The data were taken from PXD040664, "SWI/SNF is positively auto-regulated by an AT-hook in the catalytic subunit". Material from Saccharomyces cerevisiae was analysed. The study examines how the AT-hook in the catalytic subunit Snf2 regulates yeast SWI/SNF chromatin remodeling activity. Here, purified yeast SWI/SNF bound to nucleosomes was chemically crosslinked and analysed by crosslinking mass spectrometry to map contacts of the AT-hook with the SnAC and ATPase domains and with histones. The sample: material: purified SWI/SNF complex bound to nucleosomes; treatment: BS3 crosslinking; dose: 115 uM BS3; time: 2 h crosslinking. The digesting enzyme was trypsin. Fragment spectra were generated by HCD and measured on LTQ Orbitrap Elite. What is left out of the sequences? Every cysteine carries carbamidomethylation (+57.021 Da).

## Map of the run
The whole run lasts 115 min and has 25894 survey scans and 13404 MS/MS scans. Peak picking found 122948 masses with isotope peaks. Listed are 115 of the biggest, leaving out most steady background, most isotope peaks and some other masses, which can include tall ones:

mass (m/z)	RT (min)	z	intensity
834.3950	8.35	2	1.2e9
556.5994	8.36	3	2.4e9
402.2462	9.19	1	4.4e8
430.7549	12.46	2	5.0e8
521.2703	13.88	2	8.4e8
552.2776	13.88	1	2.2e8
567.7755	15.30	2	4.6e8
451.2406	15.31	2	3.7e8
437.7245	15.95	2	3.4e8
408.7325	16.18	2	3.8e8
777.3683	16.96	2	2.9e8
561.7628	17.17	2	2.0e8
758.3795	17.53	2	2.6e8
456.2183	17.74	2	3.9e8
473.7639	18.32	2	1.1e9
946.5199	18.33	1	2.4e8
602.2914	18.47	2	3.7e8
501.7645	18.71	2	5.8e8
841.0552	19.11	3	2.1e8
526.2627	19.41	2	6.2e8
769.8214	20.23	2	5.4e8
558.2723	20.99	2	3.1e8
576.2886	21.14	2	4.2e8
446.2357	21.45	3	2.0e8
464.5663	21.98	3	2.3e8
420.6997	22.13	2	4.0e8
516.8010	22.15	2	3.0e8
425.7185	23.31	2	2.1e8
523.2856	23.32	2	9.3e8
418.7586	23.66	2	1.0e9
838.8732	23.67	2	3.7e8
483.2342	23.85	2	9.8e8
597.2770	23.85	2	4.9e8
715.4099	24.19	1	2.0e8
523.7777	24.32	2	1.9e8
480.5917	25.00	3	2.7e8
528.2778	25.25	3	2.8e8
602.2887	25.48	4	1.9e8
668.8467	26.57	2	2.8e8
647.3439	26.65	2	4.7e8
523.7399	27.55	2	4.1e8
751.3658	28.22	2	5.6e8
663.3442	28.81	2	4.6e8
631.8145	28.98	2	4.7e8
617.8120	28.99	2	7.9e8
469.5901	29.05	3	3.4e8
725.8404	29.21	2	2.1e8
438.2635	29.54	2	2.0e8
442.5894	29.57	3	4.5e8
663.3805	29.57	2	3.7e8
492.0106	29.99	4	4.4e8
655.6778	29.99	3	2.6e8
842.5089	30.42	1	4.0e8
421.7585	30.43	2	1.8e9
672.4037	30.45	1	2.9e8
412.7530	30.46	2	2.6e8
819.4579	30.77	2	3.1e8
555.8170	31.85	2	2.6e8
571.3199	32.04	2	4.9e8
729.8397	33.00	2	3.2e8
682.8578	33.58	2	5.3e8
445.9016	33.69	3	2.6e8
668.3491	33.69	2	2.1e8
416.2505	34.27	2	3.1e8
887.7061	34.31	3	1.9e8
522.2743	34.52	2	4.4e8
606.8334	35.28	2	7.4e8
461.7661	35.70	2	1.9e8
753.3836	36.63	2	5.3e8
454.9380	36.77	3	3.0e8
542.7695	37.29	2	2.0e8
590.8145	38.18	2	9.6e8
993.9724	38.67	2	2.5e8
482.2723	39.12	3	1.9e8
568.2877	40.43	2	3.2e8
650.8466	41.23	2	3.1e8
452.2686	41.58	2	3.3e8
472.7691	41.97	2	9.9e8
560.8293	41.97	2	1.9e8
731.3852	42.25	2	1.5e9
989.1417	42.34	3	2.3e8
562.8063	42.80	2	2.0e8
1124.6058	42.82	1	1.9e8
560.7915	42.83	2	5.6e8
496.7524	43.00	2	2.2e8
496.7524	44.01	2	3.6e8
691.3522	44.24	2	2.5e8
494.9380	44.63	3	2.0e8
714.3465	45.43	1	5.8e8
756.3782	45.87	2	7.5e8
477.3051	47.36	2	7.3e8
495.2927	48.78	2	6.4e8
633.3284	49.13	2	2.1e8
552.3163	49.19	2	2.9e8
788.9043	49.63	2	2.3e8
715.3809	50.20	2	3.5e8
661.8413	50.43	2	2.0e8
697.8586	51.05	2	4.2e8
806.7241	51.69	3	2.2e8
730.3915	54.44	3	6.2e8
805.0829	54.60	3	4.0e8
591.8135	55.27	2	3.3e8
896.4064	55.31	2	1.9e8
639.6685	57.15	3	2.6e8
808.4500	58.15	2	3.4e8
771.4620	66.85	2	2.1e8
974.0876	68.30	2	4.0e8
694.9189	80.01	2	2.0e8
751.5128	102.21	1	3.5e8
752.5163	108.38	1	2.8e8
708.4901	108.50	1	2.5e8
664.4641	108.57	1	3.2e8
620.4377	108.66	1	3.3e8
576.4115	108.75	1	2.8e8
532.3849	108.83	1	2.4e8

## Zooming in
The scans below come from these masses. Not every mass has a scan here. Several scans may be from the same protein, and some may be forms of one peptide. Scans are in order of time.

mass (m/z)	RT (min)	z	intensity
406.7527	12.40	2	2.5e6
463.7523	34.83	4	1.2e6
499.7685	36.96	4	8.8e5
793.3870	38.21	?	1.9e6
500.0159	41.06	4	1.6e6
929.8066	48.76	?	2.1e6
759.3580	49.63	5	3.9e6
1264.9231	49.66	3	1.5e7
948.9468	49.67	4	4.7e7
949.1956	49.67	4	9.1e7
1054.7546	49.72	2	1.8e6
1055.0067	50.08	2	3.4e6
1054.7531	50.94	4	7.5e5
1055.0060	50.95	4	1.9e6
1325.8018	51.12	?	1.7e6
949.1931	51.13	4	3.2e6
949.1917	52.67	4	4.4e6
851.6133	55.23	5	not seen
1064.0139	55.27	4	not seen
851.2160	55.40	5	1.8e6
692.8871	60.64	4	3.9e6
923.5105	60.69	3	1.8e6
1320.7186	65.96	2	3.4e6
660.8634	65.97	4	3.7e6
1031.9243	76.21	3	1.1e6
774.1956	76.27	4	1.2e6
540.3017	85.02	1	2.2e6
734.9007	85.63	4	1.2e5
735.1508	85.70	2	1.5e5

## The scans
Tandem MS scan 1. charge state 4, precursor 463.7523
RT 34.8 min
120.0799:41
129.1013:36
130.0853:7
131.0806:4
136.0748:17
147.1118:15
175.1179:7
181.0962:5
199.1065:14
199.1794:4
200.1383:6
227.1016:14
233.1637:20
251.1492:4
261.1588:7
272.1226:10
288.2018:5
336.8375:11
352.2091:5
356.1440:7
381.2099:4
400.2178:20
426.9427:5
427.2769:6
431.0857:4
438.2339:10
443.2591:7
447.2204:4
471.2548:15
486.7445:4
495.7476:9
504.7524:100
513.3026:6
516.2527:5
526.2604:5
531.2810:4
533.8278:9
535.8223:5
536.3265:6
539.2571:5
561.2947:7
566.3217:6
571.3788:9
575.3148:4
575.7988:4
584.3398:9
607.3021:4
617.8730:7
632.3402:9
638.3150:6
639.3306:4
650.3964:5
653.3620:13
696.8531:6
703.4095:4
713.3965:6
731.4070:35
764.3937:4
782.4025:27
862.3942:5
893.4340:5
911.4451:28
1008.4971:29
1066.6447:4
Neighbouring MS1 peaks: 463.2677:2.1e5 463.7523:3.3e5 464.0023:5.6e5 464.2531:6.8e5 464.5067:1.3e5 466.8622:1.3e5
Identified fragments: 147.11 (y1), 381.21 (y3), 438.23 (y4), 653.36 (y6), 782.40 (y7), 911.45 (y8), 1008.50 (y9), 504.75 (y9²⁺), 336.84 (y9³⁺), 561.29 (y10²⁺), 696.85 (y13²⁺), 531.28 (y15³⁺), 261.16 (b2), 575.31 (b5), 632.34 (b6), 731.41 (b7), 129.10 (y1-H2O), 130.09 (y1-NH3), 764.39 (y7-H2O), 893.43 (y8-H2O), 447.22 (y8-H2O²⁺), 495.75 (y9-H2O²⁺), 713.40 (b7-H2O), 233.16 (a2), 703.41 (a7), 199.11 (internal PE-CO), 200.14 (internal AK), 227.10 (internal PE), 272.12 (internal N(+0.98)GV), 356.14 (internal PEE), 400.22 (internal KN(+0.98)GV), 120.08 (immonium F)
First choice: FLAKN(+0.98)GVIPEESKGSFK
Est. probability: 0.99
Source protein: SWI/SNF global transcription activator complex subunit SWP82 (SWP82, P43554)

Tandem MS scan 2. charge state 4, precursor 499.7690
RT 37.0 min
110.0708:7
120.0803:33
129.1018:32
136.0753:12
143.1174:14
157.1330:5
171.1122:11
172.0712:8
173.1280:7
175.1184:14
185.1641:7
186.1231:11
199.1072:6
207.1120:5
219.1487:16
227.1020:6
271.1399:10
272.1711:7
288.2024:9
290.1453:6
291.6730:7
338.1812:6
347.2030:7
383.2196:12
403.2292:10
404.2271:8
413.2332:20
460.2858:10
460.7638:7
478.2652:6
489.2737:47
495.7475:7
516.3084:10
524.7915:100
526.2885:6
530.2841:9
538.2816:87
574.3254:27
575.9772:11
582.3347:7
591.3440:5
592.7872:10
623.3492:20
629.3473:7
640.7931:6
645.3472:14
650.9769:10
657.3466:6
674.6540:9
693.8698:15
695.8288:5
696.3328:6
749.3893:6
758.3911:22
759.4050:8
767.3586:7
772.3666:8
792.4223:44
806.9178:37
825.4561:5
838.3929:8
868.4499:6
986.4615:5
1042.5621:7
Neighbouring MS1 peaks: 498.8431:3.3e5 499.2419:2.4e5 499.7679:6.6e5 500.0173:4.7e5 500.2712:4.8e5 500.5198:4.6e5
Identified fragments: 175.12 (y1), 347.20 (y3), 460.29 (y4), 623.35 (y5), 1042.56 (y9), 629.35 (y11²⁺), 693.87 (y12²⁺), 758.39 (y13²⁺), 806.92 (y14²⁺), 538.28 (y14³⁺), 575.98 (y15³⁺), 172.07 (b2), 271.14 (b3), 749.39 (y13-H2O²⁺), 120.08 (immonium F), 136.08 (immonium Y)
First choice: NGVIPEESKGSFKYITAR
Est. probability: 0.99
Source protein: SWI/SNF global transcription activator complex subunit SWP82 (SWP82, P43554)

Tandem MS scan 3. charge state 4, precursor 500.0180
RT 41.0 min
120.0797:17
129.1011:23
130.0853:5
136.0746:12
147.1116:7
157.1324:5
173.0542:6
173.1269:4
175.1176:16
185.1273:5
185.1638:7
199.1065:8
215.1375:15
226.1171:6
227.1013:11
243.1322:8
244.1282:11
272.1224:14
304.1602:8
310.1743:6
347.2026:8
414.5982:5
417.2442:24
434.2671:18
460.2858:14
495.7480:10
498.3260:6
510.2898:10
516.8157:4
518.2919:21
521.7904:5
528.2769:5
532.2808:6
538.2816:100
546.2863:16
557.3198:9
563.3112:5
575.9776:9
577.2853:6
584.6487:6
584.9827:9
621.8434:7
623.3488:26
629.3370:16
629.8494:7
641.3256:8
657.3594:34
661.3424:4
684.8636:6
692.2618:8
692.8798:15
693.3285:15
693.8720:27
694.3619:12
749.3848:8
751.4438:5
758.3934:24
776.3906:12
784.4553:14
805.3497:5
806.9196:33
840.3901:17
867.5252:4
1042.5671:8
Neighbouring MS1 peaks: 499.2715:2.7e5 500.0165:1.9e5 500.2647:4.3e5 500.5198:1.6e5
Relative to scan 2, the neutral mass is about 1.00 Da heavier. The peaks in common include that scan's y4, y5, y9, y12²⁺, y13²⁺, y14²⁺, y14³⁺ and y15³⁺.
Identified fragments: 175.12 (y1), 347.20 (y3), 460.29 (y4), 623.35 (y5), 751.44 (y6), 1042.57 (y9), 521.79 (y9²⁺), 693.87 (y12²⁺), 758.39 (y13²⁺), 806.92 (y14²⁺), 538.28 (y14³⁺), 575.98 (y15³⁺), 173.05 (b2), 272.12 (b3), 684.86 (y12-H2O²⁺), 749.38 (y13-H2O²⁺), 244.13 (a3), 199.11 (internal PE-CO), 215.14 (internal IT), 227.10 (internal PE), 120.08 (immonium F), 136.07 (immonium Y)
First choice: N(+0.98)GVIPEESKGSFKYITAR
Est. probability: 0.90
Source protein: SWI/SNF global transcription activator complex subunit SWP82 (SWP82, P43554)

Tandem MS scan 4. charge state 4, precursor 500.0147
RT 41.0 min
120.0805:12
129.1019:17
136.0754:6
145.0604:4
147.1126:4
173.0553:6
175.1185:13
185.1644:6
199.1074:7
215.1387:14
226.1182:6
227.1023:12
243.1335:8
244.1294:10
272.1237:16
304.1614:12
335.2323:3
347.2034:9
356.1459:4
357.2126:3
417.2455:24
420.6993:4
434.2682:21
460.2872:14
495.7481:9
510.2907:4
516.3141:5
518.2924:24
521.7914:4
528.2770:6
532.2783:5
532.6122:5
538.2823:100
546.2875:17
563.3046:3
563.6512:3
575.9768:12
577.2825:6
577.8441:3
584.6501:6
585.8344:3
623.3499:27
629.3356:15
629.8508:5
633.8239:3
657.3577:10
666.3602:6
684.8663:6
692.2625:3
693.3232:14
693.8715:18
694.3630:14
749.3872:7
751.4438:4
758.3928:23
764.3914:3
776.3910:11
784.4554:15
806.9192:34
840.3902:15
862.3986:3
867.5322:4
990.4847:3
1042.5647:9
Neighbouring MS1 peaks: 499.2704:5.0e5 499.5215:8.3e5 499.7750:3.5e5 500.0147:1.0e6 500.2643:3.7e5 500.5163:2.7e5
The same precursor as scan 3 and at about the same time. Recurring here: scan 3's y6, y9, y9²⁺, y12²⁺, y13²⁺, y14²⁺, y14³⁺ and y15³⁺.
Identified fragments: 175.12 (y1), 347.20 (y3), 460.29 (y4), 623.35 (y5), 751.44 (y6), 1042.56 (y9), 521.79 (y9²⁺), 585.83 (y10²⁺), 693.87 (y12²⁺), 758.39 (y13²⁺), 806.92 (y14²⁺), 538.28 (y14³⁺), 575.98 (y15³⁺), 173.06 (b2), 272.12 (b3), 684.87 (y12-H2O²⁺), 749.39 (y13-H2O²⁺), 145.06 (a2), 244.13 (a3), 199.11 (internal PE-CO), 215.14 (internal IT), 227.10 (internal PE), 356.15 (internal PEE), 120.08 (immonium F), 136.08 (immonium Y)
First choice: N(+0.98)GVIPEESKGSFKYITAR
Est. probability: 0.98
Source protein: SWI/SNF global transcription activator complex subunit SWP82 (SWP82, P43554)

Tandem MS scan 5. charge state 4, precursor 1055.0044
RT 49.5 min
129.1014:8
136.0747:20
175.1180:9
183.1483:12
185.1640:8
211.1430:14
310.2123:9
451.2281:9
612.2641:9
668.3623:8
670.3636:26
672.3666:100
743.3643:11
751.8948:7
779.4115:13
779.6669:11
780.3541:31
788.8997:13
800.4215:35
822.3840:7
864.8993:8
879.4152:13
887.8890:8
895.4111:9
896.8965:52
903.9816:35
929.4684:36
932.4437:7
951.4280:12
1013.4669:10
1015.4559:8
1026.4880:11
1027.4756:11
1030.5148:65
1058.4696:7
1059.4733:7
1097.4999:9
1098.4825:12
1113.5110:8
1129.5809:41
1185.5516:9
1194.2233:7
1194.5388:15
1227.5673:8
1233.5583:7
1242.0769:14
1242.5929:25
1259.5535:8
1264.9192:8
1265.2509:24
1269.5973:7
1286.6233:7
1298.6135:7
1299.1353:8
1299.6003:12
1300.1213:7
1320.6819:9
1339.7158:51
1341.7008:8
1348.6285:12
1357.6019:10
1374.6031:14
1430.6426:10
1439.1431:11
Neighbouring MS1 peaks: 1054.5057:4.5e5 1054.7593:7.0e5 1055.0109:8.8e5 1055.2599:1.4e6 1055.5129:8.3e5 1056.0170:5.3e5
Identified fragments: 175.12 (y1), 672.37 (y6), 800.42 (y7), 929.47 (y8), 1030.51 (y9), 1129.58 (y10), 1339.72 (y12), 670.36 (y12²⁺), 751.89 (y13²⁺), 1026.49 (y37⁴⁺), 743.36 (b7), 1015.46 (b10), 1185.55 (b22²⁺), 1357.60 (b25²⁺), 1439.14 (b26²⁺), 612.26 (b6-H2O), 1430.64 (b26-NH3²⁺), 183.15 (internal PI-CO), 211.14 (internal PI), 310.21 (internal PIV), 668.36 (internal PIVTEQ), 136.07 (immonium Y)
First choice: ISNAN(+0.98)EISANTNNTCTISTSKFESQYPIVTEQPSAEIR as its M+1 isotope
Est. probability: 0.70
Other possibilities: none of these (confidence 0.30)
Source protein: SWI/SNF global transcription activator complex subunit SWP82 (SWP82, P43554), if the peptide is right

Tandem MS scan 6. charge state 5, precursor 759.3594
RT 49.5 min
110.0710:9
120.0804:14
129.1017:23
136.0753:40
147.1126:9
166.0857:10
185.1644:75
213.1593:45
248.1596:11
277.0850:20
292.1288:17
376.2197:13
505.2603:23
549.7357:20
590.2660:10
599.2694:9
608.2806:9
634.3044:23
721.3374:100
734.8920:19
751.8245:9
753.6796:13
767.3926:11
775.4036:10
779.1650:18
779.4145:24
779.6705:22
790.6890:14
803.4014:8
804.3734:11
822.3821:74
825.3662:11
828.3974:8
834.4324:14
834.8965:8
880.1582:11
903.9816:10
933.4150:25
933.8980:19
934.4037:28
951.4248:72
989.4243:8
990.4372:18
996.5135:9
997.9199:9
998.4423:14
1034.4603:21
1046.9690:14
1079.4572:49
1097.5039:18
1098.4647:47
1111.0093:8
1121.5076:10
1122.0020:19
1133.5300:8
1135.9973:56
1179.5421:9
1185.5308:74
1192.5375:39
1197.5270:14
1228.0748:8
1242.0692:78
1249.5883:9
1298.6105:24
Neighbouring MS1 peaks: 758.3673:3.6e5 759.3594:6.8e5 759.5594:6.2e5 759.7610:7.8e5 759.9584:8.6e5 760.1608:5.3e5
Identified fragments: 147.11 (y1), 248.16 (y2), 505.26 (y4), 634.30 (y5), 721.34 (y6), 822.38 (y7), 951.42 (y8), 1098.46 (y9), 549.74 (y9²⁺), 1197.53 (y10), 599.27 (y10²⁺), 213.16 (b2), 376.22 (b3), 751.82 (b13²⁺), 825.37 (b14²⁺), 1121.51 (b19²⁺), 1185.53 (b20²⁺), 790.69 (b20³⁺), 1242.07 (b21²⁺), 828.40 (b21³⁺), 1298.61 (b22²⁺), 129.10 (y1-H2O), 804.37 (y7-H2O), 933.42 (y8-H2O), 934.40 (y8-NH3), 1034.46 (y9-CH4SO), 1133.53 (y10-CH4SO), 590.27 (y10-H2O²⁺), 185.16 (a2), 277.09 (internal M(+15.99)E), 292.13 (internal YQ), 110.07 (immonium H), 120.08 (immonium F), 136.08 (immonium Y), 1122.00 (b19²⁺ isotope)
First choice: VLYQSNATHDEDEFIVQHDQILVM(+15.99)ETSEEQTK
Est. probability: 0.99
Source protein: SWI/SNF global transcription activator complex subunit SWP82 (SWP82, P43554)

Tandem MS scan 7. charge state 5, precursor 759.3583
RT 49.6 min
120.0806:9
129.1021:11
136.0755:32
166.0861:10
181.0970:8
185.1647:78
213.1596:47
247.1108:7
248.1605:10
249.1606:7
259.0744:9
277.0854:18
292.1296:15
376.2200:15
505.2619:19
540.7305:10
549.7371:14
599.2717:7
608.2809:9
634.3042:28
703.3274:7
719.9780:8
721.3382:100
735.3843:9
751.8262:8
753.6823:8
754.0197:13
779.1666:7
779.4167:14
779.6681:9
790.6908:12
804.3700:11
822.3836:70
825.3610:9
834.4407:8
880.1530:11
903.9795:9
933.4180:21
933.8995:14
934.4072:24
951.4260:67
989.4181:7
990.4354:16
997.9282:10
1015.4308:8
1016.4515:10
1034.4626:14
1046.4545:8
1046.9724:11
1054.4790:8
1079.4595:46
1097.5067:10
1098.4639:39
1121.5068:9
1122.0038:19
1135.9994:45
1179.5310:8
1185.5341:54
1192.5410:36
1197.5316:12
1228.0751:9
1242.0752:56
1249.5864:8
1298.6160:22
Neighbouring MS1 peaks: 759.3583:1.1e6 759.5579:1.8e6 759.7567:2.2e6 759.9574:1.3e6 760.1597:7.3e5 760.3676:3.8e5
The same precursor as scan 6 and at about the same time. Shared peaks include scan 6's y5, y6, y7, y8, y9, y9²⁺, y10 and y10²⁺.
Identified fragments: 248.16 (y2), 505.26 (y4), 634.30 (y5), 721.34 (y6), 822.38 (y7), 951.43 (y8), 1098.46 (y9), 549.74 (y9²⁺), 1197.53 (y10), 599.27 (y10²⁺), 213.16 (b2), 376.22 (b3), 751.83 (b13²⁺), 825.36 (b14²⁺), 1121.51 (b19²⁺), 1185.53 (b20²⁺), 790.69 (b20³⁺), 1242.08 (b21²⁺), 1298.62 (b22²⁺), 129.10 (y1-H2O), 703.33 (y6-H2O), 804.37 (y7-H2O), 933.42 (y8-H2O), 934.41 (y8-NH3), 1034.46 (y9-CH4SO), 540.73 (y9-H2O²⁺), 1179.53 (y10-H2O), 185.16 (a2), 247.11 (internal VM(+15.99)), 259.07 (internal M(+15.99)E-H2O), 277.09 (internal M(+15.99)E), 292.13 (internal YQ), 120.08 (immonium F), 136.08 (immonium Y), 1122.00 (b19²⁺ isotope)
First choice: VLYQSNATHDEDEFIVQHDQILVM(+15.99)ETSEEQTK
Est. probability: 0.90
Source protein: SWI/SNF global transcription activator complex subunit SWP82 (SWP82, P43554)

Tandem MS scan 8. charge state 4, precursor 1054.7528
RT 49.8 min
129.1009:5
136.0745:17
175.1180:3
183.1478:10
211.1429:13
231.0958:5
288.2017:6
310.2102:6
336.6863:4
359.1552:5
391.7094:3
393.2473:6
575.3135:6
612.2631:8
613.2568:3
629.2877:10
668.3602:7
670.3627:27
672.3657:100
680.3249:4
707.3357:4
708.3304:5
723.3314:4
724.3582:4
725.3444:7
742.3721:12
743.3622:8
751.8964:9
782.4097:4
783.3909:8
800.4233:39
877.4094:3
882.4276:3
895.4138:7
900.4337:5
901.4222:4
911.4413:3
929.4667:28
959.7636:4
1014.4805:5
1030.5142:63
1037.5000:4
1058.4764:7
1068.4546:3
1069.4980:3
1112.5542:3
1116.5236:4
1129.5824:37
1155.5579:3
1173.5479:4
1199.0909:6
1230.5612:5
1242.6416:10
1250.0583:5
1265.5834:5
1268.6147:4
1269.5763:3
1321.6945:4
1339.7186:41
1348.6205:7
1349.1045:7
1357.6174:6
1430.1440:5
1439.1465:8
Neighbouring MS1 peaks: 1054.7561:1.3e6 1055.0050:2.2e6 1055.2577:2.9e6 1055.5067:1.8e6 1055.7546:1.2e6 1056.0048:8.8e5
Identified fragments: 175.12 (y1), 288.20 (y2), 575.31 (y5), 672.37 (y6), 336.69 (y6²⁺), 800.42 (y7), 929.47 (y8), 1030.51 (y9), 1129.58 (y10), 1339.72 (y12), 670.36 (y12²⁺), 751.90 (y13²⁺), 1199.09 (y21²⁺), 629.29 (b6), 742.37 (b7), 900.43 (b9), 1014.48 (b10), 1230.56 (b12), 1250.06 (b23²⁺), 1357.62 (b25²⁺), 1439.15 (b26²⁺), 782.41 (y7-H2O), 783.39 (y7-NH3), 391.71 (y7-H2O²⁺), 1112.55 (y10-NH3), 612.26 (b6-NH3), 724.36 (b7-H2O), 725.34 (b7-NH3), 882.43 (b9-H2O), 1349.10 (b25-NH3²⁺), 1430.14 (b26-H2O²⁺), 183.15 (internal PI-CO), 211.14 (internal PI), 231.10 (internal TE), 310.21 (internal PIV), 359.16 (internal TEQ), 668.36 (internal PIVTEQ), 136.07 (immonium Y)
First choice: ISNANEISANTN(+0.98)NTCTISTSKFESQYPIVTEQPSAEIR
Est. probability: 0.55
Other possibilities: ISNANEISANTNN(+0.98)TCTISTSKFESQYPIVTEQPSAEIR (confidence 0.15); ISNANEISAN(+0.98)TNNTCTISTSKFESQYPIVTEQPSAEIR (confidence 0.10); none of these (confidence 0.20)
The fragments leave the site open.
Source protein: SWI/SNF global transcription activator complex subunit SWP82 (SWP82, P43554)

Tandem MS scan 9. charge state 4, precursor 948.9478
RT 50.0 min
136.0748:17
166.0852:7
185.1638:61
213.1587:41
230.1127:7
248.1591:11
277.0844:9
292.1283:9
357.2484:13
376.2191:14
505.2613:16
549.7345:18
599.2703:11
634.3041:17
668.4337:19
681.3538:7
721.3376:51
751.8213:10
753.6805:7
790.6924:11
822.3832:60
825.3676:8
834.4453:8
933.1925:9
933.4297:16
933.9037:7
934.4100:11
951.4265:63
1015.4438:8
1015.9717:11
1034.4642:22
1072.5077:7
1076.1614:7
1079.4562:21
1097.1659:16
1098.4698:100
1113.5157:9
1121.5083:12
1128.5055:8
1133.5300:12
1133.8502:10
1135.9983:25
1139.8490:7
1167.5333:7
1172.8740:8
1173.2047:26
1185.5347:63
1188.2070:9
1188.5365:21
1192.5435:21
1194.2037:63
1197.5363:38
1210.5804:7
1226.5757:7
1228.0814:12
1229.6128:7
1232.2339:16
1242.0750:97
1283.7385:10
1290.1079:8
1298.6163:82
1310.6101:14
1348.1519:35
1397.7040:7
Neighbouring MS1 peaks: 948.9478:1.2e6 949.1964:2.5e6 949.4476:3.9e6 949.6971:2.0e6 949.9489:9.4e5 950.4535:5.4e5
The same neutral mass as scan 6, at another charge. The peaks in common include scan 6's y5, y6, y7, y8, y9, y9²⁺, y10 and y10²⁺.
Identified fragments: 248.16 (y2), 505.26 (y4), 634.30 (y5), 721.34 (y6), 822.38 (y7), 951.43 (y8), 1098.47 (y9), 549.73 (y9²⁺), 1197.54 (y10), 599.27 (y10²⁺), 1310.61 (y11), 1210.58 (y20²⁺), 1097.17 (y28³⁺), 1194.20 (y30³⁺), 213.16 (b2), 376.22 (b3), 751.82 (b13²⁺), 825.37 (b14²⁺), 1121.51 (b19²⁺), 1185.53 (b20²⁺), 790.69 (b20³⁺), 1242.08 (b21²⁺), 1298.62 (b22²⁺), 1348.15 (b23²⁺), 1139.85 (b29³⁺), 934.41 (y8-NH3), 1034.46 (y9-CH4SO), 1133.53 (y10-CH4SO), 1290.11 (b22-NH3²⁺), 185.16 (a2), 230.11 (internal QT), 277.08 (internal M(+15.99)E), 292.13 (internal YQ), 136.07 (immonium Y)
First choice: VLYQSNATHDEDEFIVQHDQILVM(+15.99)ETSEEQTK
Est. probability: 0.99
Source protein: SWI/SNF global transcription activator complex subunit SWP82 (SWP82, P43554)

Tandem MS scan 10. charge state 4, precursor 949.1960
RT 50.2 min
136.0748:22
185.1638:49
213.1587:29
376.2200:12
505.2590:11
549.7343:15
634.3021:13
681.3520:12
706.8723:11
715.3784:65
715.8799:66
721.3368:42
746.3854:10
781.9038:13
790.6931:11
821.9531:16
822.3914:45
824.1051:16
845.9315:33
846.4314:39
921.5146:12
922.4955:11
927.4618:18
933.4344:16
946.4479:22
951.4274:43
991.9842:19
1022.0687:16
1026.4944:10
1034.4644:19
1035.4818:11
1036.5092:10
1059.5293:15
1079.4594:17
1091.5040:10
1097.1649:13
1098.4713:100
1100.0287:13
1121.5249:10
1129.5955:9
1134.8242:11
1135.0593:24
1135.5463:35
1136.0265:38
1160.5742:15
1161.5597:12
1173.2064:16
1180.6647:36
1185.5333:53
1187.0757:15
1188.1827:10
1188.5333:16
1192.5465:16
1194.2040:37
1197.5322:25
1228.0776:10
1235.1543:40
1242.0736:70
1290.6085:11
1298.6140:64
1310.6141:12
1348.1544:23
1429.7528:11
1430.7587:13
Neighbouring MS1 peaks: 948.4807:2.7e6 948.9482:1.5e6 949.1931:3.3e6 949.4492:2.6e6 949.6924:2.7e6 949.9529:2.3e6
Identified fragments: 505.26 (y4), 634.30 (y5), 721.34 (y6), 822.39 (y7), 951.43 (y8), 1098.47 (y9), 549.73 (y9²⁺), 1197.53 (y10), 1310.61 (y11), 1097.16 (y28³⁺), 1194.20 (y30³⁺), 213.16 (b2), 376.22 (b3), 1185.53 (b20²⁺), 790.69 (b20³⁺), 1242.07 (b21²⁺), 1298.61 (b22²⁺), 1348.15 (b23²⁺), 1034.46 (y9-CH4SO), 185.16 (a2), 136.07 (immonium Y)
First choice: VLYQSNATHDEDEFIVQHDQILVM(+15.99)ETSEEQTK as its M+1 isotope
Est. probability: 0.90
Source protein: SWI/SNF global transcription activator complex subunit SWP82 (SWP82, P43554)

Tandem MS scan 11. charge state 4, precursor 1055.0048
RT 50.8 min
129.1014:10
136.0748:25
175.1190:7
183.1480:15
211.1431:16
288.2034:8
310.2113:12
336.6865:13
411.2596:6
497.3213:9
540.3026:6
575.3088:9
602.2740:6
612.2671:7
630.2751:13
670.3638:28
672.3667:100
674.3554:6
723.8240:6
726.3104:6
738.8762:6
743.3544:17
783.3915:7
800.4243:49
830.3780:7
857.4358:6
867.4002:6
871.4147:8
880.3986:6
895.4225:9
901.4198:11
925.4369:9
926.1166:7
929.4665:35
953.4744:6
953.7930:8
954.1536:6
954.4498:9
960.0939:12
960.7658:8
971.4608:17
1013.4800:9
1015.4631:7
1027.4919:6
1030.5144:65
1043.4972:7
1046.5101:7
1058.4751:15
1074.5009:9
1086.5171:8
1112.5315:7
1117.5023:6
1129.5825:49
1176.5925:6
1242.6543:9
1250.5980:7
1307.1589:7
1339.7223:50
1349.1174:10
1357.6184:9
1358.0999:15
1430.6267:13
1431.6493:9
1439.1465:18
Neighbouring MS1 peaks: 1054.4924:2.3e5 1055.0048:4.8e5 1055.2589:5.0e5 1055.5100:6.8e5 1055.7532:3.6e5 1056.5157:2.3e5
Identified fragments: 175.12 (y1), 288.20 (y2), 575.31 (y5), 672.37 (y6), 336.69 (y6²⁺), 800.42 (y7), 929.47 (y8), 1030.51 (y9), 1129.58 (y10), 1242.65 (y11), 1339.72 (y12), 670.36 (y12²⁺), 630.28 (b6), 743.35 (b7), 830.38 (b8), 901.42 (b9), 1015.46 (b10), 1357.62 (b25²⁺), 1439.15 (b26²⁺), 783.39 (y7-NH3), 1013.48 (y9-NH3), 612.27 (b6-H2O), 1349.12 (b25-NH3²⁺), 1430.63 (b26-NH3²⁺), 602.27 (a6), 183.15 (internal PI-CO), 211.14 (internal PI), 310.21 (internal PIV), 411.26 (internal PIVT), 540.30 (internal PIVTE), 136.07 (immonium Y)
First choice: ISN(+0.98)ANEISANTNNTCTISTSKFESQYPIVTEQPSAEIR as its M+1 isotope
Est. probability: 0.25
Other possibilities: ISNAN(+0.98)EISANTN(+0.98)NTCTISTSKFESQYPIVTEQPSAEIR (confidence 0.15); ISNAN(+0.98)EISANTNN(+0.98)TCTISTSKFESQYPIVTEQPSAEIR (confidence 0.15); ISN(+0.98)ANEISANTN(+0.98)NTCTISTSKFESQYPIVTEQPSAEIR (confidence 0.10); none of these (confidence 0.35)
Source protein: SWI/SNF global transcription activator complex subunit SWP82 (SWP82, P43554), if the peptide is right

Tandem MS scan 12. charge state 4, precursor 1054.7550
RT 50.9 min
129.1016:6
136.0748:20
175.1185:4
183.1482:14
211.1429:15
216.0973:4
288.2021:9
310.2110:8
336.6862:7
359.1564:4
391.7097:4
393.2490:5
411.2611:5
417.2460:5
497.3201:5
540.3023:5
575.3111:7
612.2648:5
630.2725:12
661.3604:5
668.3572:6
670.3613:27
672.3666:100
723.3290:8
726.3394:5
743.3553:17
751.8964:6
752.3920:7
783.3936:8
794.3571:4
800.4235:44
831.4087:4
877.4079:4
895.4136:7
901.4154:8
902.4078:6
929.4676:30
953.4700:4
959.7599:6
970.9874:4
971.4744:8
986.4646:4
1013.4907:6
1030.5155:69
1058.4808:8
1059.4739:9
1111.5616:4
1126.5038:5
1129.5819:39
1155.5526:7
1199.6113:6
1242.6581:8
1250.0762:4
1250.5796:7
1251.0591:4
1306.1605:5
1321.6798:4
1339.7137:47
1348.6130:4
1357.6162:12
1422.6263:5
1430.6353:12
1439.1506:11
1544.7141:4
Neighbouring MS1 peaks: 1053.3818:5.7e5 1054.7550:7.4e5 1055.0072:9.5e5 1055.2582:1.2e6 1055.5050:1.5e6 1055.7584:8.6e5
Identified fragments: 175.12 (y1), 288.20 (y2), 417.25 (y3), 575.31 (y5), 672.37 (y6), 336.69 (y6²⁺), 800.42 (y7), 929.47 (y8), 1030.52 (y9), 1129.58 (y10), 1242.66 (y11), 1339.71 (y12), 670.36 (y12²⁺), 751.90 (y13²⁺), 1306.16 (y23²⁺), 630.27 (b6), 743.36 (b7), 901.42 (b9), 1250.08 (b23²⁺), 1357.62 (b25²⁺), 1439.15 (b26²⁺), 783.39 (y7-NH3), 391.71 (y7-H2O²⁺), 1013.49 (y9-NH3), 1111.56 (y10-H2O), 661.36 (y12-H2O²⁺), 612.26 (b6-H2O), 1348.61 (b25-H2O²⁺), 1430.64 (b26-NH3²⁺), 183.15 (internal PI-CO), 211.14 (internal PI), 216.10 (internal NT), 310.21 (internal PIV), 359.16 (internal TEQ), 411.26 (internal PIVT), 540.30 (internal PIVTE), 668.36 (internal PIVTEQ), 136.07 (immonium Y), 752.39 (y13²⁺ isotope), 1250.58 (b23²⁺ isotope)
First choice: ISNAN(+0.98)EISANTNNTCTISTSKFESQYPIVTEQPSAEIR
Est. probability: 0.55
Other possibilities: ISN(+0.98)ANEISANTNNTCTISTSKFESQYPIVTEQPSAEIR (confidence 0.30); none of these (confidence 0.15)
The fragments leave the site open.
Source protein: SWI/SNF global transcription activator complex subunit SWP82 (SWP82, P43554)

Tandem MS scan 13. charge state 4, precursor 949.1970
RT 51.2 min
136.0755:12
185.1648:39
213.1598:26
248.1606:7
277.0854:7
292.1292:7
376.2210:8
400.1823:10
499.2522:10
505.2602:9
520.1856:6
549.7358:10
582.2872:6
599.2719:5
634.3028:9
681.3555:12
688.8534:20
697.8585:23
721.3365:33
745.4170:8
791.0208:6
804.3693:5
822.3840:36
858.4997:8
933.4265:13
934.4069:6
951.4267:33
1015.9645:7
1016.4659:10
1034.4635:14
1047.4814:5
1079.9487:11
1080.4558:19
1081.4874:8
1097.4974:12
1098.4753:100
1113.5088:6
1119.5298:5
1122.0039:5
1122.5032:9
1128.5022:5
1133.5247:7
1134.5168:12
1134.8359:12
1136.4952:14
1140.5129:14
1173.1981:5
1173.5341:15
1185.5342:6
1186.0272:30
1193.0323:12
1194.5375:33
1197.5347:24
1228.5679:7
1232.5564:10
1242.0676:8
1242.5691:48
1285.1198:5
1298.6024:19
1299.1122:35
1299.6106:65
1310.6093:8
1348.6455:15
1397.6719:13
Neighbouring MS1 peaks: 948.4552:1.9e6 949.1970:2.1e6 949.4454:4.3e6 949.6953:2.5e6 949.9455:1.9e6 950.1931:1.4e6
Identified fragments: 248.16 (y2), 505.26 (y4), 634.30 (y5), 721.34 (y6), 822.38 (y7), 951.43 (y8), 1098.48 (y9), 549.74 (y9²⁺), 1197.53 (y10), 599.27 (y10²⁺), 1310.61 (y11), 1016.47 (y17²⁺), 1097.50 (y28³⁺), 1194.54 (y30³⁺), 213.16 (b2), 376.22 (b3), 1122.00 (b19²⁺), 1186.03 (b20²⁺), 791.02 (b20³⁺), 1242.57 (b21²⁺), 1299.11 (b22²⁺), 1348.65 (b23²⁺), 804.37 (y7-H2O), 933.43 (y8-H2O), 934.41 (y8-NH3), 1034.46 (y9-CH4SO), 1080.46 (y9-H2O), 1133.52 (y10-CH4SO), 185.16 (a2), 277.09 (internal M(+15.99)E), 292.13 (internal YQ), 136.08 (immonium Y), 1122.50 (b19²⁺ isotope), 1299.61 (b22²⁺ isotope)
First choice: VLYQSNATHDEDEFIVQ(+0.98)HDQILVM(+15.99)ETSEEQTK
Est. probability: 0.35
Other possibilities: VLYQSN(+0.98)ATHDEDEFIVQHDQILVM(+15.99)ETSEEQTK (confidence 0.25); VLYQ(+0.98)SNATHDEDEFIVQHDQILVM(+15.99)ETSEEQTK (confidence 0.15); VLYQSNATHDEDEFIVQHDQ(+0.98)ILVM(+15.99)ETSEEQTK (confidence 0.05); none of these (confidence 0.20)
The fragments leave the site open.
Source protein: SWI/SNF global transcription activator complex subunit SWP82 (SWP82, P43554)

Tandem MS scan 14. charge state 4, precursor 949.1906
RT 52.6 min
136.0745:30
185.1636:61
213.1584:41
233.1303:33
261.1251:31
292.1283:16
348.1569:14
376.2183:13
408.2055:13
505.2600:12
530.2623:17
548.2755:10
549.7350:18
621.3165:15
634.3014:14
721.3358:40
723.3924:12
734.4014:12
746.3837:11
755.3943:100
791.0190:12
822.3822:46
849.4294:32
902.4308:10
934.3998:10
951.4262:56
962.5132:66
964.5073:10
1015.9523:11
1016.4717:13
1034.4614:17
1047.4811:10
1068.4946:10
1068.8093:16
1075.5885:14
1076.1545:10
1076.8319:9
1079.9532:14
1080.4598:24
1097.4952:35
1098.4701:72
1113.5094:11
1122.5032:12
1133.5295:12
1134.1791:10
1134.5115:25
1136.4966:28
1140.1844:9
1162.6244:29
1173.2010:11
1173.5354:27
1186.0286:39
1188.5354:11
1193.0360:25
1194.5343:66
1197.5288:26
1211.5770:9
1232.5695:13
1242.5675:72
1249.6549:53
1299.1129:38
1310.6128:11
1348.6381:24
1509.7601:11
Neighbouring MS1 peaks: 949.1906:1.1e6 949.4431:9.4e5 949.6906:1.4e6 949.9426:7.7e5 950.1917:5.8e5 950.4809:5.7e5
Against scan 9, the neutral mass is about 0.97 Da heavier. Shared peaks include that scan's y5, y6, y7, y8, y9, y9²⁺, y10 and y11. Moved by the same mass, divided by the ion's charge: that scan's b20²⁺ to 1186.03, b20³⁺ to 791.02, b21²⁺ to 1242.57, b22²⁺ to 1299.11, b23²⁺ to 1348.64.
Identified fragments: 505.26 (y4), 634.30 (y5), 721.34 (y6), 822.38 (y7), 951.43 (y8), 1098.47 (y9), 549.74 (y9²⁺), 1197.53 (y10), 1310.61 (y11), 902.43 (y15²⁺), 1016.47 (y17²⁺), 1068.49 (y27³⁺), 1097.50 (y28³⁺), 1194.53 (y30³⁺), 213.16 (b2), 376.22 (b3), 1186.03 (b20²⁺), 791.02 (b20³⁺), 1242.57 (b21²⁺), 1299.11 (b22²⁺), 1348.64 (b23²⁺), 1140.18 (b29³⁺), 934.40 (y8-NH3), 1034.46 (y9-CH4SO), 1080.46 (y9-H2O), 1133.53 (y10-CH4SO), 185.16 (a2), 292.13 (internal YQ), 136.07 (immonium Y)
First choice: VLYQSNATHDEDEFIVQ(+0.98)HDQILVM(+15.99)ETSEEQTK
Est. probability: 0.55
Other possibilities: VLYQSN(+0.98)ATHDEDEFIVQHDQILVM(+15.99)ETSEEQTK (confidence 0.15); VLYQSNATHDEDEFIVQHDQ(+0.98)ILVM(+15.99)ETSEEQTK (confidence 0.15); VLYQ(+0.98)SNATHDEDEFIVQHDQILVM(+15.99)ETSEEQTK (confidence 0.10)
The fragments leave the site open.
Source protein: SWI/SNF global transcription activator complex subunit SWP82 (SWP82, P43554)

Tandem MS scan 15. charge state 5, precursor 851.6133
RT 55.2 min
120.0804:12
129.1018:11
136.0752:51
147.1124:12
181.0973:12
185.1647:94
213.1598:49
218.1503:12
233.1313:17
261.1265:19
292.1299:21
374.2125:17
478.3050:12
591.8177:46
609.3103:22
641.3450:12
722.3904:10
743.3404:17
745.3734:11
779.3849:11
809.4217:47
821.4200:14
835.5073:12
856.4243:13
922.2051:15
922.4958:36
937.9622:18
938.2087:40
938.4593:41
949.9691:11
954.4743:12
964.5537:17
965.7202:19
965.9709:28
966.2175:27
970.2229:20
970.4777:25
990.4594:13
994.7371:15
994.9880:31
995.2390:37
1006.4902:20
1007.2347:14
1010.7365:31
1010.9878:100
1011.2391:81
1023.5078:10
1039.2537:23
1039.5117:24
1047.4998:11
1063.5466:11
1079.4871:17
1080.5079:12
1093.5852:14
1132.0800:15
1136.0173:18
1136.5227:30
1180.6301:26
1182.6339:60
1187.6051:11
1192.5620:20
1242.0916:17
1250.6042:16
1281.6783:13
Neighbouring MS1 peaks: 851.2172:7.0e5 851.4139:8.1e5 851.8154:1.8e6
Identified fragments: 147.11 (y1), 218.15 (y2), 478.31 (y4), 835.51 (y7), 964.55 (y8), 1093.59 (y9), 1180.63 (y10), 1281.68 (y11), 641.35 (y11²⁺), 779.38 (y13²⁺), 1063.55 (y18²⁺), 1132.08 (y19²⁺), 213.16 (b2), 1242.09 (b21²⁺), 129.10 (y1-H2O), 1187.61 (y20-NH3²⁺), 185.16 (a2), 120.08 (immonium F), 136.08 (immonium Y)
First choice: VLYQSNATHDEDEFIVQHDQILVM(+15.99)ETSEEQTKFLAK as its M+2 isotope
Est. probability: 0.80
Other possibilities: VLYQSN(+0.98)ATHDEDEFIVQHDQILVM(+15.99)ETSEEQTKFLAK as its M+1 isotope (confidence 0.05); none of these (confidence 0.15)
Deamidation and a 13C precursor both add about 1 Da.
Source protein: SWI/SNF global transcription activator complex subunit SWP82 (SWP82, P43554)

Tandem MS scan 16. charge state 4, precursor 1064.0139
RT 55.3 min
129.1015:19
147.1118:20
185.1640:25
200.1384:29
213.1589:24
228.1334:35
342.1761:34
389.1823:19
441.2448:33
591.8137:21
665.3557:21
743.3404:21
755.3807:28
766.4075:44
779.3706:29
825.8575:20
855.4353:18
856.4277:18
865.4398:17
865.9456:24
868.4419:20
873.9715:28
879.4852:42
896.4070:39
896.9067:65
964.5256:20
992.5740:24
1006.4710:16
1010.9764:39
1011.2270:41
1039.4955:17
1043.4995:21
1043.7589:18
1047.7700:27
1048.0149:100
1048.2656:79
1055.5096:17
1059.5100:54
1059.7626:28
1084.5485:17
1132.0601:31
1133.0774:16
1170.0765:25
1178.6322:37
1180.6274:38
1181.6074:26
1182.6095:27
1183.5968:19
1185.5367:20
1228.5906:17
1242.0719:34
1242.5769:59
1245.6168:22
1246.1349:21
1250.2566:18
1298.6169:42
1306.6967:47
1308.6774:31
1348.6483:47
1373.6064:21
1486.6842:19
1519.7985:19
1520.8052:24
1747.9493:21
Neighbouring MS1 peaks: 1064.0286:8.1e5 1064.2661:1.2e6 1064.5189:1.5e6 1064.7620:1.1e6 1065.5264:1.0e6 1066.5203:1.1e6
Identified fragments: 147.11 (y1), 1180.63 (y10), 779.37 (y13²⁺), 1132.06 (y19²⁺), 1245.62 (y21²⁺), 868.44 (y22³⁺), 1250.26 (y32³⁺), 213.16 (b2), 1373.61 (b12), 1185.54 (b20²⁺), 1242.07 (b21²⁺), 1298.62 (b22²⁺), 129.10 (y1-H2O), 200.14 (y2-H2O), 185.16 (a2), 1059.51 (precursor-NH3⁴⁺), 1059.76 (precursor-NH3⁴⁺ isotope), 1242.58 (b21²⁺ isotope)
First choice: VLYQSNATHDEDEFIVQHDQILVM(+15.99)ETSEEQTKFLAK as its M+1 isotope
Est. probability: 0.85
Other possibilities: none of these (confidence 0.15)
Source protein: SWI/SNF global transcription activator complex subunit SWP82 (SWP82, P43554)

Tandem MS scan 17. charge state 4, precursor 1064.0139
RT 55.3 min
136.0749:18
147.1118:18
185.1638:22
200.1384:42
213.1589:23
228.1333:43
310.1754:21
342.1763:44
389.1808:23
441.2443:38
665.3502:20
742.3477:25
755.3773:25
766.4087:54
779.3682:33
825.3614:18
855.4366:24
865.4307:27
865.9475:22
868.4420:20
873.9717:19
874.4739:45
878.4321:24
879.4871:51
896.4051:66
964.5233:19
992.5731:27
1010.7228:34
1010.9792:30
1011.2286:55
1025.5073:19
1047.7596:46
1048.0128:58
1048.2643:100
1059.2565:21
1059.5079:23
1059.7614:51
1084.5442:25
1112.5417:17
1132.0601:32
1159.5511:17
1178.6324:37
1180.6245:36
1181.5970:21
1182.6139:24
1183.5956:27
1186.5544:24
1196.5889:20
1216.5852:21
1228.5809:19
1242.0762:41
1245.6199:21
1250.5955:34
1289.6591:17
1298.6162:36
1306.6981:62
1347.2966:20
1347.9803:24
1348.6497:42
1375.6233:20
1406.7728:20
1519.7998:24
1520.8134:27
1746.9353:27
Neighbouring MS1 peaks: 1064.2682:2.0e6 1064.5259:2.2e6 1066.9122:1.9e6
Identified fragments: 147.11 (y1), 1180.62 (y10), 779.37 (y13²⁺), 1132.06 (y19²⁺), 1245.62 (y21²⁺), 868.44 (y22³⁺), 1159.55 (y29³⁺), 1347.30 (y34³⁺), 1010.72 (y34⁴⁺), 213.16 (b2), 825.36 (b14²⁺), 1242.08 (b21²⁺), 1298.62 (b22²⁺), 200.14 (y2-H2O), 185.16 (a2), 1047.76 (precursor-CH4SO⁴⁺), 1059.26 (precursor-H2O⁴⁺), 1059.51 (precursor-NH3⁴⁺), 136.07 (immonium Y), 1010.98 (y34⁴⁺ isotope), 1011.23 (y34⁴⁺ 2nd isotope), 1048.01 (precursor-CH4SO⁴⁺ isotope), 1048.26 (precursor-CH4SO⁴⁺ 2nd isotope), 1059.76 (precursor-NH3⁴⁺ isotope)
First choice: VLYQSNATHDEDEFIVQHDQILVM(+15.99)ETSEEQTKFLAK as its M+1 isotope
Est. probability: 0.90
Source protein: SWI/SNF global transcription activator complex subunit SWP82 (SWP82, P43554)

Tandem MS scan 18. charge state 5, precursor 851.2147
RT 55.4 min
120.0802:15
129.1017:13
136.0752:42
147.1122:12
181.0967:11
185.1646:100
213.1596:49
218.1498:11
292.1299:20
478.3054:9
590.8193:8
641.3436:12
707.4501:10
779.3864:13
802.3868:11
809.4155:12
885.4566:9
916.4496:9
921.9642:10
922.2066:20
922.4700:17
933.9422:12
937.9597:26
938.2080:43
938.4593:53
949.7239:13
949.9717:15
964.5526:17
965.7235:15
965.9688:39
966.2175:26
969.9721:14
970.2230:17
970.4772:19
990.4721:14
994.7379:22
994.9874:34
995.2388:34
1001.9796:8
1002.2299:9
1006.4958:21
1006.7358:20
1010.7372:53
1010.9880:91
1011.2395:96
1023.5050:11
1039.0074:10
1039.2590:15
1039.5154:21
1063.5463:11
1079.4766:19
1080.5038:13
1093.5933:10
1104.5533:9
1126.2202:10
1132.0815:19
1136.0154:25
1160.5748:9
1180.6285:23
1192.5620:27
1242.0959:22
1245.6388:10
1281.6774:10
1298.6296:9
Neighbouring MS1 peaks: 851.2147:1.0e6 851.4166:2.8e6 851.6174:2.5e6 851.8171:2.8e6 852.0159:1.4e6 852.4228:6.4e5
Against scan 9, the neutral mass is about 459.28 Da heavier. The peaks in common include scan 9's b2, b21²⁺ and b22²⁺. Shifted by that mass: scan 9's y2 to 707.45 (y6 here), y4 to 964.55 (y8 here), y5 to 1093.59 (y9 here), y6 to 1180.63 (y10 here), y7 to 1281.68 (y11 here).
Identified fragments: 147.11 (y1), 218.15 (y2), 478.31 (y4), 707.45 (y6), 964.55 (y8), 1093.59 (y9), 1180.63 (y10), 590.82 (y10²⁺), 1281.68 (y11), 641.34 (y11²⁺), 779.39 (y13²⁺), 885.46 (y15²⁺), 1063.55 (y18²⁺), 1132.08 (y19²⁺), 1245.64 (y21²⁺), 213.16 (b2), 1242.10 (b21²⁺), 1298.63 (b22²⁺), 129.10 (y1-H2O), 185.16 (a2), 120.08 (immonium F), 136.08 (immonium Y)
First choice: VLYQSNATHDEDEFIVQHDQILVM(+15.99)ETSEEQTKFLAK
Est. probability: 0.90
Source protein: SWI/SNF global transcription activator complex subunit SWP82 (SWP82, P43554)

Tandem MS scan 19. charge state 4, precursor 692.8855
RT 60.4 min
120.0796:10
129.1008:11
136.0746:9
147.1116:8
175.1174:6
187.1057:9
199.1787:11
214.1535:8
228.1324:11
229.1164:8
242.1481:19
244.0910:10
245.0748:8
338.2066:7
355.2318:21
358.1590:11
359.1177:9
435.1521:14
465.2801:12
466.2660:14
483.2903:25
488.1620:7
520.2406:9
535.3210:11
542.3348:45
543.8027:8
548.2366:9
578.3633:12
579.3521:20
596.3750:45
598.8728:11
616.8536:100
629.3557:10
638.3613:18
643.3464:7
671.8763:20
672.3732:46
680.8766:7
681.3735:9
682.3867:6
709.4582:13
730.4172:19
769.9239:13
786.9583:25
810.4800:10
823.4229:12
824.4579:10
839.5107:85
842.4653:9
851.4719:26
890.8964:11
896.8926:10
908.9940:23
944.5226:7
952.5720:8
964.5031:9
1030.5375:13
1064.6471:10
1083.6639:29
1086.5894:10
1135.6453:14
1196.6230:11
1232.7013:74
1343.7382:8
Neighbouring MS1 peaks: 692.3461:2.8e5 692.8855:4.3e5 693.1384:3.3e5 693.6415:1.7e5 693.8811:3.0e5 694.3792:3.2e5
Identified fragments: 147.11 (y1), 535.32 (y4), 682.39 (y5), 228.13 (y5³⁺), 810.48 (y6), 1135.65 (y9), 1232.70 (y10), 616.85 (y10²⁺), 680.88 (y11²⁺), 730.42 (y12²⁺), 786.96 (y13²⁺), 851.47 (y14²⁺), 908.99 (y15²⁺), 1030.54 (y17²⁺), 242.15 (b2), 355.23 (b3), 483.29 (b4), 596.38 (b5), 709.46 (b6), 1196.62 (b10), 129.10 (y1-H2O), 1343.74 (y11-NH3), 671.88 (y11-H2O²⁺), 672.37 (y11-NH3²⁺), 842.47 (y14-H2O²⁺), 964.50 (y16-NH3²⁺), 338.21 (b3-NH3), 465.28 (b4-H2O), 466.27 (b4-NH3), 578.36 (b5-H2O), 579.35 (b5-NH3), 214.15 (a2), 229.12 (internal LD), 244.09 (internal DQ), 245.07 (internal DE), 358.16 (internal DEL), 359.12 (internal DQD), 488.16 (internal DQDE), 120.08 (immonium F), 136.07 (immonium Y), 681.37 (y11²⁺ isotope)
First choice: QILQILDQDELVQPPLDKFPYKK
Est. probability: 0.99
Source protein: SWI/SNF global transcription activator complex subunit SWP82 (SWP82, P43554)

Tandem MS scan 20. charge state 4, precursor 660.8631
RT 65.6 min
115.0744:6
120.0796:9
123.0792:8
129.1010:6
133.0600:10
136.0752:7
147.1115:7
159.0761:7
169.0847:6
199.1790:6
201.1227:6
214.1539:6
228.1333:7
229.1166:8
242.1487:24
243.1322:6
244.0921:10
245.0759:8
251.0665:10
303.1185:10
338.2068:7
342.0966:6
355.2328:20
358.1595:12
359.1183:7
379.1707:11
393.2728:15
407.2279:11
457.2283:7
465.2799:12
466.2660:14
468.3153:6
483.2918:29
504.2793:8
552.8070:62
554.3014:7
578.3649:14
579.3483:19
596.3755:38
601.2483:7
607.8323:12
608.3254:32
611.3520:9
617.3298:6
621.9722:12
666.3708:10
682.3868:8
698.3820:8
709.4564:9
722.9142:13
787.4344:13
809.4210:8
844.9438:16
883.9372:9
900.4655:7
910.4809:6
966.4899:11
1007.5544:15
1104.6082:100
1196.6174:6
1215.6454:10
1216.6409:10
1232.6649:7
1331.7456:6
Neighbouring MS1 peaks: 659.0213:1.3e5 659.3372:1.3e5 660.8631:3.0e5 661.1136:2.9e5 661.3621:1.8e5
Relative to scan 19, this peptide measures about 128.09 Da lighter. Shared peaks include that scan's b2, b3, b4, b5, b6, b10 and y1. Shifted by that mass: scan 19's y4 to 407.23 (y3 here), y5 to 554.30 (y4 here), y6 to 682.39 (y5 here), y9 to 1007.55 (y8 here), y10 to 1104.61 (y9 here).
Identified fragments: 147.11 (y1), 407.23 (y3), 554.30 (y4), 682.39 (y5), 228.13 (y5³⁺), 1007.55 (y8), 504.28 (y8²⁺), 1104.61 (y9), 552.81 (y9²⁺), 1232.66 (y10), 1331.75 (y11), 666.37 (y11²⁺), 722.91 (y12²⁺), 787.43 (y13²⁺), 844.94 (y14²⁺), 966.49 (y16²⁺), 242.15 (b2), 355.23 (b3), 483.29 (b4), 596.38 (b5), 709.46 (b6), 1196.62 (b10), 129.10 (y1-H2O), 1215.65 (y10-NH3), 607.83 (y10-H2O²⁺), 608.33 (y10-NH3²⁺), 900.47 (y15-NH3²⁺), 338.21 (b3-NH3), 465.28 (b4-H2O), 466.27 (b4-NH3), 578.36 (b5-H2O), 579.35 (b5-NH3), 214.15 (a2), 201.12 (internal LD-CO), 229.12 (internal LD), 243.13 (internal EL), 244.09 (internal DQ), 245.08 (internal DE), 358.16 (internal DEL), 359.12 (internal DQD), 457.23 (internal DELV), 468.32 (internal ILQI), 698.38 (internal PPLDKF), 120.08 (immonium F), 136.08 (immonium Y), 1216.64 (y10-NH3 isotope)
First choice: QILQILDQDELVQPPLDKFPYK
Est. probability: 0.99
Source protein: SWI/SNF global transcription activator complex subunit SWP82 (SWP82, P43554)

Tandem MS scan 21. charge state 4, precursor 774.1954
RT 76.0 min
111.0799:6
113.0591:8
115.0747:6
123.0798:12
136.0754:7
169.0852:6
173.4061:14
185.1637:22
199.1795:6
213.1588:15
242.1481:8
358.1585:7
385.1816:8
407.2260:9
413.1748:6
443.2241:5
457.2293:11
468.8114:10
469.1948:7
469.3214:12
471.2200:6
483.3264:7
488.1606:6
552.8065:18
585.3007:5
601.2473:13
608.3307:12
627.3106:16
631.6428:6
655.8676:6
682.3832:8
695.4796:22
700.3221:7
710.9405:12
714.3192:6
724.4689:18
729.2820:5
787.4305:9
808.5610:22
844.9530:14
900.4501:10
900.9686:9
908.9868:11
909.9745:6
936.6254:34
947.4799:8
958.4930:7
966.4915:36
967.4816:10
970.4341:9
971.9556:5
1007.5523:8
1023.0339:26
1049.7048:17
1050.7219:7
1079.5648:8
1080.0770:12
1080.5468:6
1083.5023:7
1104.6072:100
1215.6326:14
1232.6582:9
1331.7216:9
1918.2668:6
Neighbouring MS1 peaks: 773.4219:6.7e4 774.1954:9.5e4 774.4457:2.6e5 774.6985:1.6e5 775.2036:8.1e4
Relative to scan 20, this peptide measures about 453.33 Da heavier. Recurring here: scan 20's y8, y9, y9²⁺, y10, y11, y13²⁺, y14²⁺ and y16²⁺. Moved by the same mass: scan 20's b2 to 695.48 (b6 here), b3 to 808.56 (b7 here), b4 to 936.63 (b8 here), b5 to 1049.70 (b9 here).
Identified fragments: 407.23 (y3), 682.38 (y5), 1007.55 (y8), 1104.61 (y9), 552.81 (y9²⁺), 1232.66 (y10), 1331.72 (y11), 787.43 (y13²⁺), 844.95 (y14²⁺), 908.99 (y15²⁺), 966.49 (y16²⁺), 1023.03 (y17²⁺), 1079.56 (y18²⁺), 213.16 (b2), 695.48 (b6), 808.56 (b7), 936.63 (b8), 468.81 (b8²⁺), 1049.70 (b9), 1215.63 (y10-NH3), 608.33 (y10-NH3²⁺), 900.45 (y15-NH3²⁺), 185.16 (a2), 242.15 (internal QI), 358.16 (internal DEL), 457.23 (internal DELV), 483.33 (internal ILKQ), 488.16 (internal DQDE), 136.08 (immonium Y)
First choice: VILKQILQILDQDELVQPPLDKFPYK
Est. probability: 0.99
Source protein: SWI/SNF global transcription activator complex subunit SWP82 (SWP82, P43554)

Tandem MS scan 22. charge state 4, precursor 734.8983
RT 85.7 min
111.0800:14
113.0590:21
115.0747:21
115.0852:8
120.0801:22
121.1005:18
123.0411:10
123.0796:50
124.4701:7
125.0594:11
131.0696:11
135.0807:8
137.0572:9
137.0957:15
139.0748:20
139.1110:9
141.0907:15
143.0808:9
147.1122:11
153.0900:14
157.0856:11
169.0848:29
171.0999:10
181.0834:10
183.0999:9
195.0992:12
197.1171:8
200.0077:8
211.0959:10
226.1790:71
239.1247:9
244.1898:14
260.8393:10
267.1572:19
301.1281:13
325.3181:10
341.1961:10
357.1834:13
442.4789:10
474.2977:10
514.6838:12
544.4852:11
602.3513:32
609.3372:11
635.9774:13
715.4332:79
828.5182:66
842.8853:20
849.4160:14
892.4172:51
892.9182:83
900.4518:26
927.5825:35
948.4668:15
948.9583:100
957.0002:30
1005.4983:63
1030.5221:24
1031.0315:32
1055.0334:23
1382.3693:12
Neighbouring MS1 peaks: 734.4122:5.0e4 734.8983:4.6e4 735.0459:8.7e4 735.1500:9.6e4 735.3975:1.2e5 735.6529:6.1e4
Identified fragments: 147.11 (y1), 474.30 (y4), 602.35 (y5), 715.43 (y6), 828.52 (y7), 927.58 (y8), 301.13 (b2), 842.89 (b14²⁺), 892.42 (b15²⁺), 948.96 (b16²⁺), 1005.50 (b17²⁺), 1055.03 (b18²⁺), 120.08 (immonium F), 892.92 (b15²⁺ isotope)
First choice: HYLFNTFTFTAHM(+15.99)GVLLVLLQDVIK
Est. probability: 0.90
Source protein: SWI/SNF global transcription activator complex subunit SWP82 (SWP82, P43554)

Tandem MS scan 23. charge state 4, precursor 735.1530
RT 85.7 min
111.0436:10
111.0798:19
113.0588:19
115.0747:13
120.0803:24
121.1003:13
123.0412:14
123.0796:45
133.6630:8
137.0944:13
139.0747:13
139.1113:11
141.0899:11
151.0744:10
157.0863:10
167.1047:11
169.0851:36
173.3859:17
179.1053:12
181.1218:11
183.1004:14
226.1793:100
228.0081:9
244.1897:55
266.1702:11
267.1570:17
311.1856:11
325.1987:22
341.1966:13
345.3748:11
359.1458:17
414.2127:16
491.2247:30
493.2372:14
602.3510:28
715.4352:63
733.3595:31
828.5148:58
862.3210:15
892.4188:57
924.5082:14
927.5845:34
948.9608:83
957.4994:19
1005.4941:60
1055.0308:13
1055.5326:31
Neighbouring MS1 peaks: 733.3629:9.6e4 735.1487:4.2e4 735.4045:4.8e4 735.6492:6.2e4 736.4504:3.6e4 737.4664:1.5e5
Identified fragments: 602.35 (y5), 715.44 (y6), 828.51 (y7), 927.58 (y8), 414.21 (b3), 892.42 (b15²⁺), 948.96 (b16²⁺), 1005.49 (b17²⁺), 1055.03 (b18²⁺), 120.08 (immonium F), 1055.53 (b18²⁺ isotope)
First choice: HYLFNTFTFTAHM(+15.99)GVLLVLLQDVIK as its M+1 isotope
Est. probability: 0.90
Source protein: SWI/SNF global transcription activator complex subunit SWP82 (SWP82, P43554)

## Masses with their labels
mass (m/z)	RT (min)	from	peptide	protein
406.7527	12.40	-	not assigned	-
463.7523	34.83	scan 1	FLAKN(+0.98)GVIPEESKGSFK	SWP82
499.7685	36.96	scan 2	NGVIPEESKGSFKYITAR	SWP82
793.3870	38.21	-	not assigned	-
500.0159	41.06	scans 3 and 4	N(+0.98)GVIPEESKGSFKYITAR	SWP82
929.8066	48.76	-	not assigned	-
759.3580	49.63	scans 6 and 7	VLYQSNATHDEDEFIVQHDQILVM(+15.99)ETSEEQTK	SWP82
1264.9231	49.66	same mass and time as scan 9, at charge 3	VLYQSNATHDEDEFIVQHDQILVM(+15.99)ETSEEQTK	SWP82
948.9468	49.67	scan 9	VLYQSNATHDEDEFIVQHDQILVM(+15.99)ETSEEQTK	SWP82
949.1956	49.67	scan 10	VLYQSNATHDEDEFIVQHDQILVM(+15.99)ETSEEQTK as its M+1 isotope	SWP82
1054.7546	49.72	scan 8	ISNANEISANTN(+0.98)NTCTISTSKFESQYPIVTEQPSAEIR (site uncertain)	SWP82
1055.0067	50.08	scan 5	ISNAN(+0.98)EISANTNNTCTISTSKFESQYPIVTEQPSAEIR as its M+1 isotope (uncertain)	SWP82, if the peptide is right
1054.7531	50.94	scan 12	ISNAN(+0.98)EISANTNNTCTISTSKFESQYPIVTEQPSAEIR (site uncertain)	SWP82
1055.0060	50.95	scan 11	ISN(+0.98)ANEISANTNNTCTISTSKFESQYPIVTEQPSAEIR as its M+1 isotope (only a guess)	SWP82, if the peptide is right
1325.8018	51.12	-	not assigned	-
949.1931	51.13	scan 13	VLYQSNATHDEDEFIVQ(+0.98)HDQILVM(+15.99)ETSEEQTK (site uncertain)	SWP82
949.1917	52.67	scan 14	VLYQSNATHDEDEFIVQ(+0.98)HDQILVM(+15.99)ETSEEQTK (site uncertain)	SWP82
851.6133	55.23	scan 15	VLYQSNATHDEDEFIVQHDQILVM(+15.99)ETSEEQTKFLAK as its M+2 isotope (uncertain)	SWP82
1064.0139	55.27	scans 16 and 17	VLYQSNATHDEDEFIVQHDQILVM(+15.99)ETSEEQTKFLAK as its M+1 isotope	SWP82
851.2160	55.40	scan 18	VLYQSNATHDEDEFIVQHDQILVM(+15.99)ETSEEQTKFLAK	SWP82
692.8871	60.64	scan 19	QILQILDQDELVQPPLDKFPYKK	SWP82
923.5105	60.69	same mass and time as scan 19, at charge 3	QILQILDQDELVQPPLDKFPYKK	SWP82
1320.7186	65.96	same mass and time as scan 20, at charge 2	QILQILDQDELVQPPLDKFPYK	SWP82
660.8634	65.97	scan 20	QILQILDQDELVQPPLDKFPYK	SWP82
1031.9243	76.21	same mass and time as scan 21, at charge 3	VILKQILQILDQDELVQPPLDKFPYK	SWP82
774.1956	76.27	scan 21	VILKQILQILDQDELVQPPLDKFPYK	SWP82
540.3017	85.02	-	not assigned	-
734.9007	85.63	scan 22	HYLFNTFTFTAHM(+15.99)GVLLVLLQDVIK	SWP82
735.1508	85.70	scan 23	HYLFNTFTFTAHM(+15.99)GVLLVLLQDVIK as its M+1 isotope	SWP82

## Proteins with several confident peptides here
- Scans 1, 2, 3, 4, 6, 7, 8, 9, 10, 12, 13, 14, 15, 16, 17, 18, 19, 20, 21, 22 and 23: 9 peptides of SWI/SNF global transcription activator complex subunit SWP82 (SWP82, P43554). These scans cover residues 41-67, 111-189 and 249-286 of its 623 residues. Scans 5 and 11 may belong here too.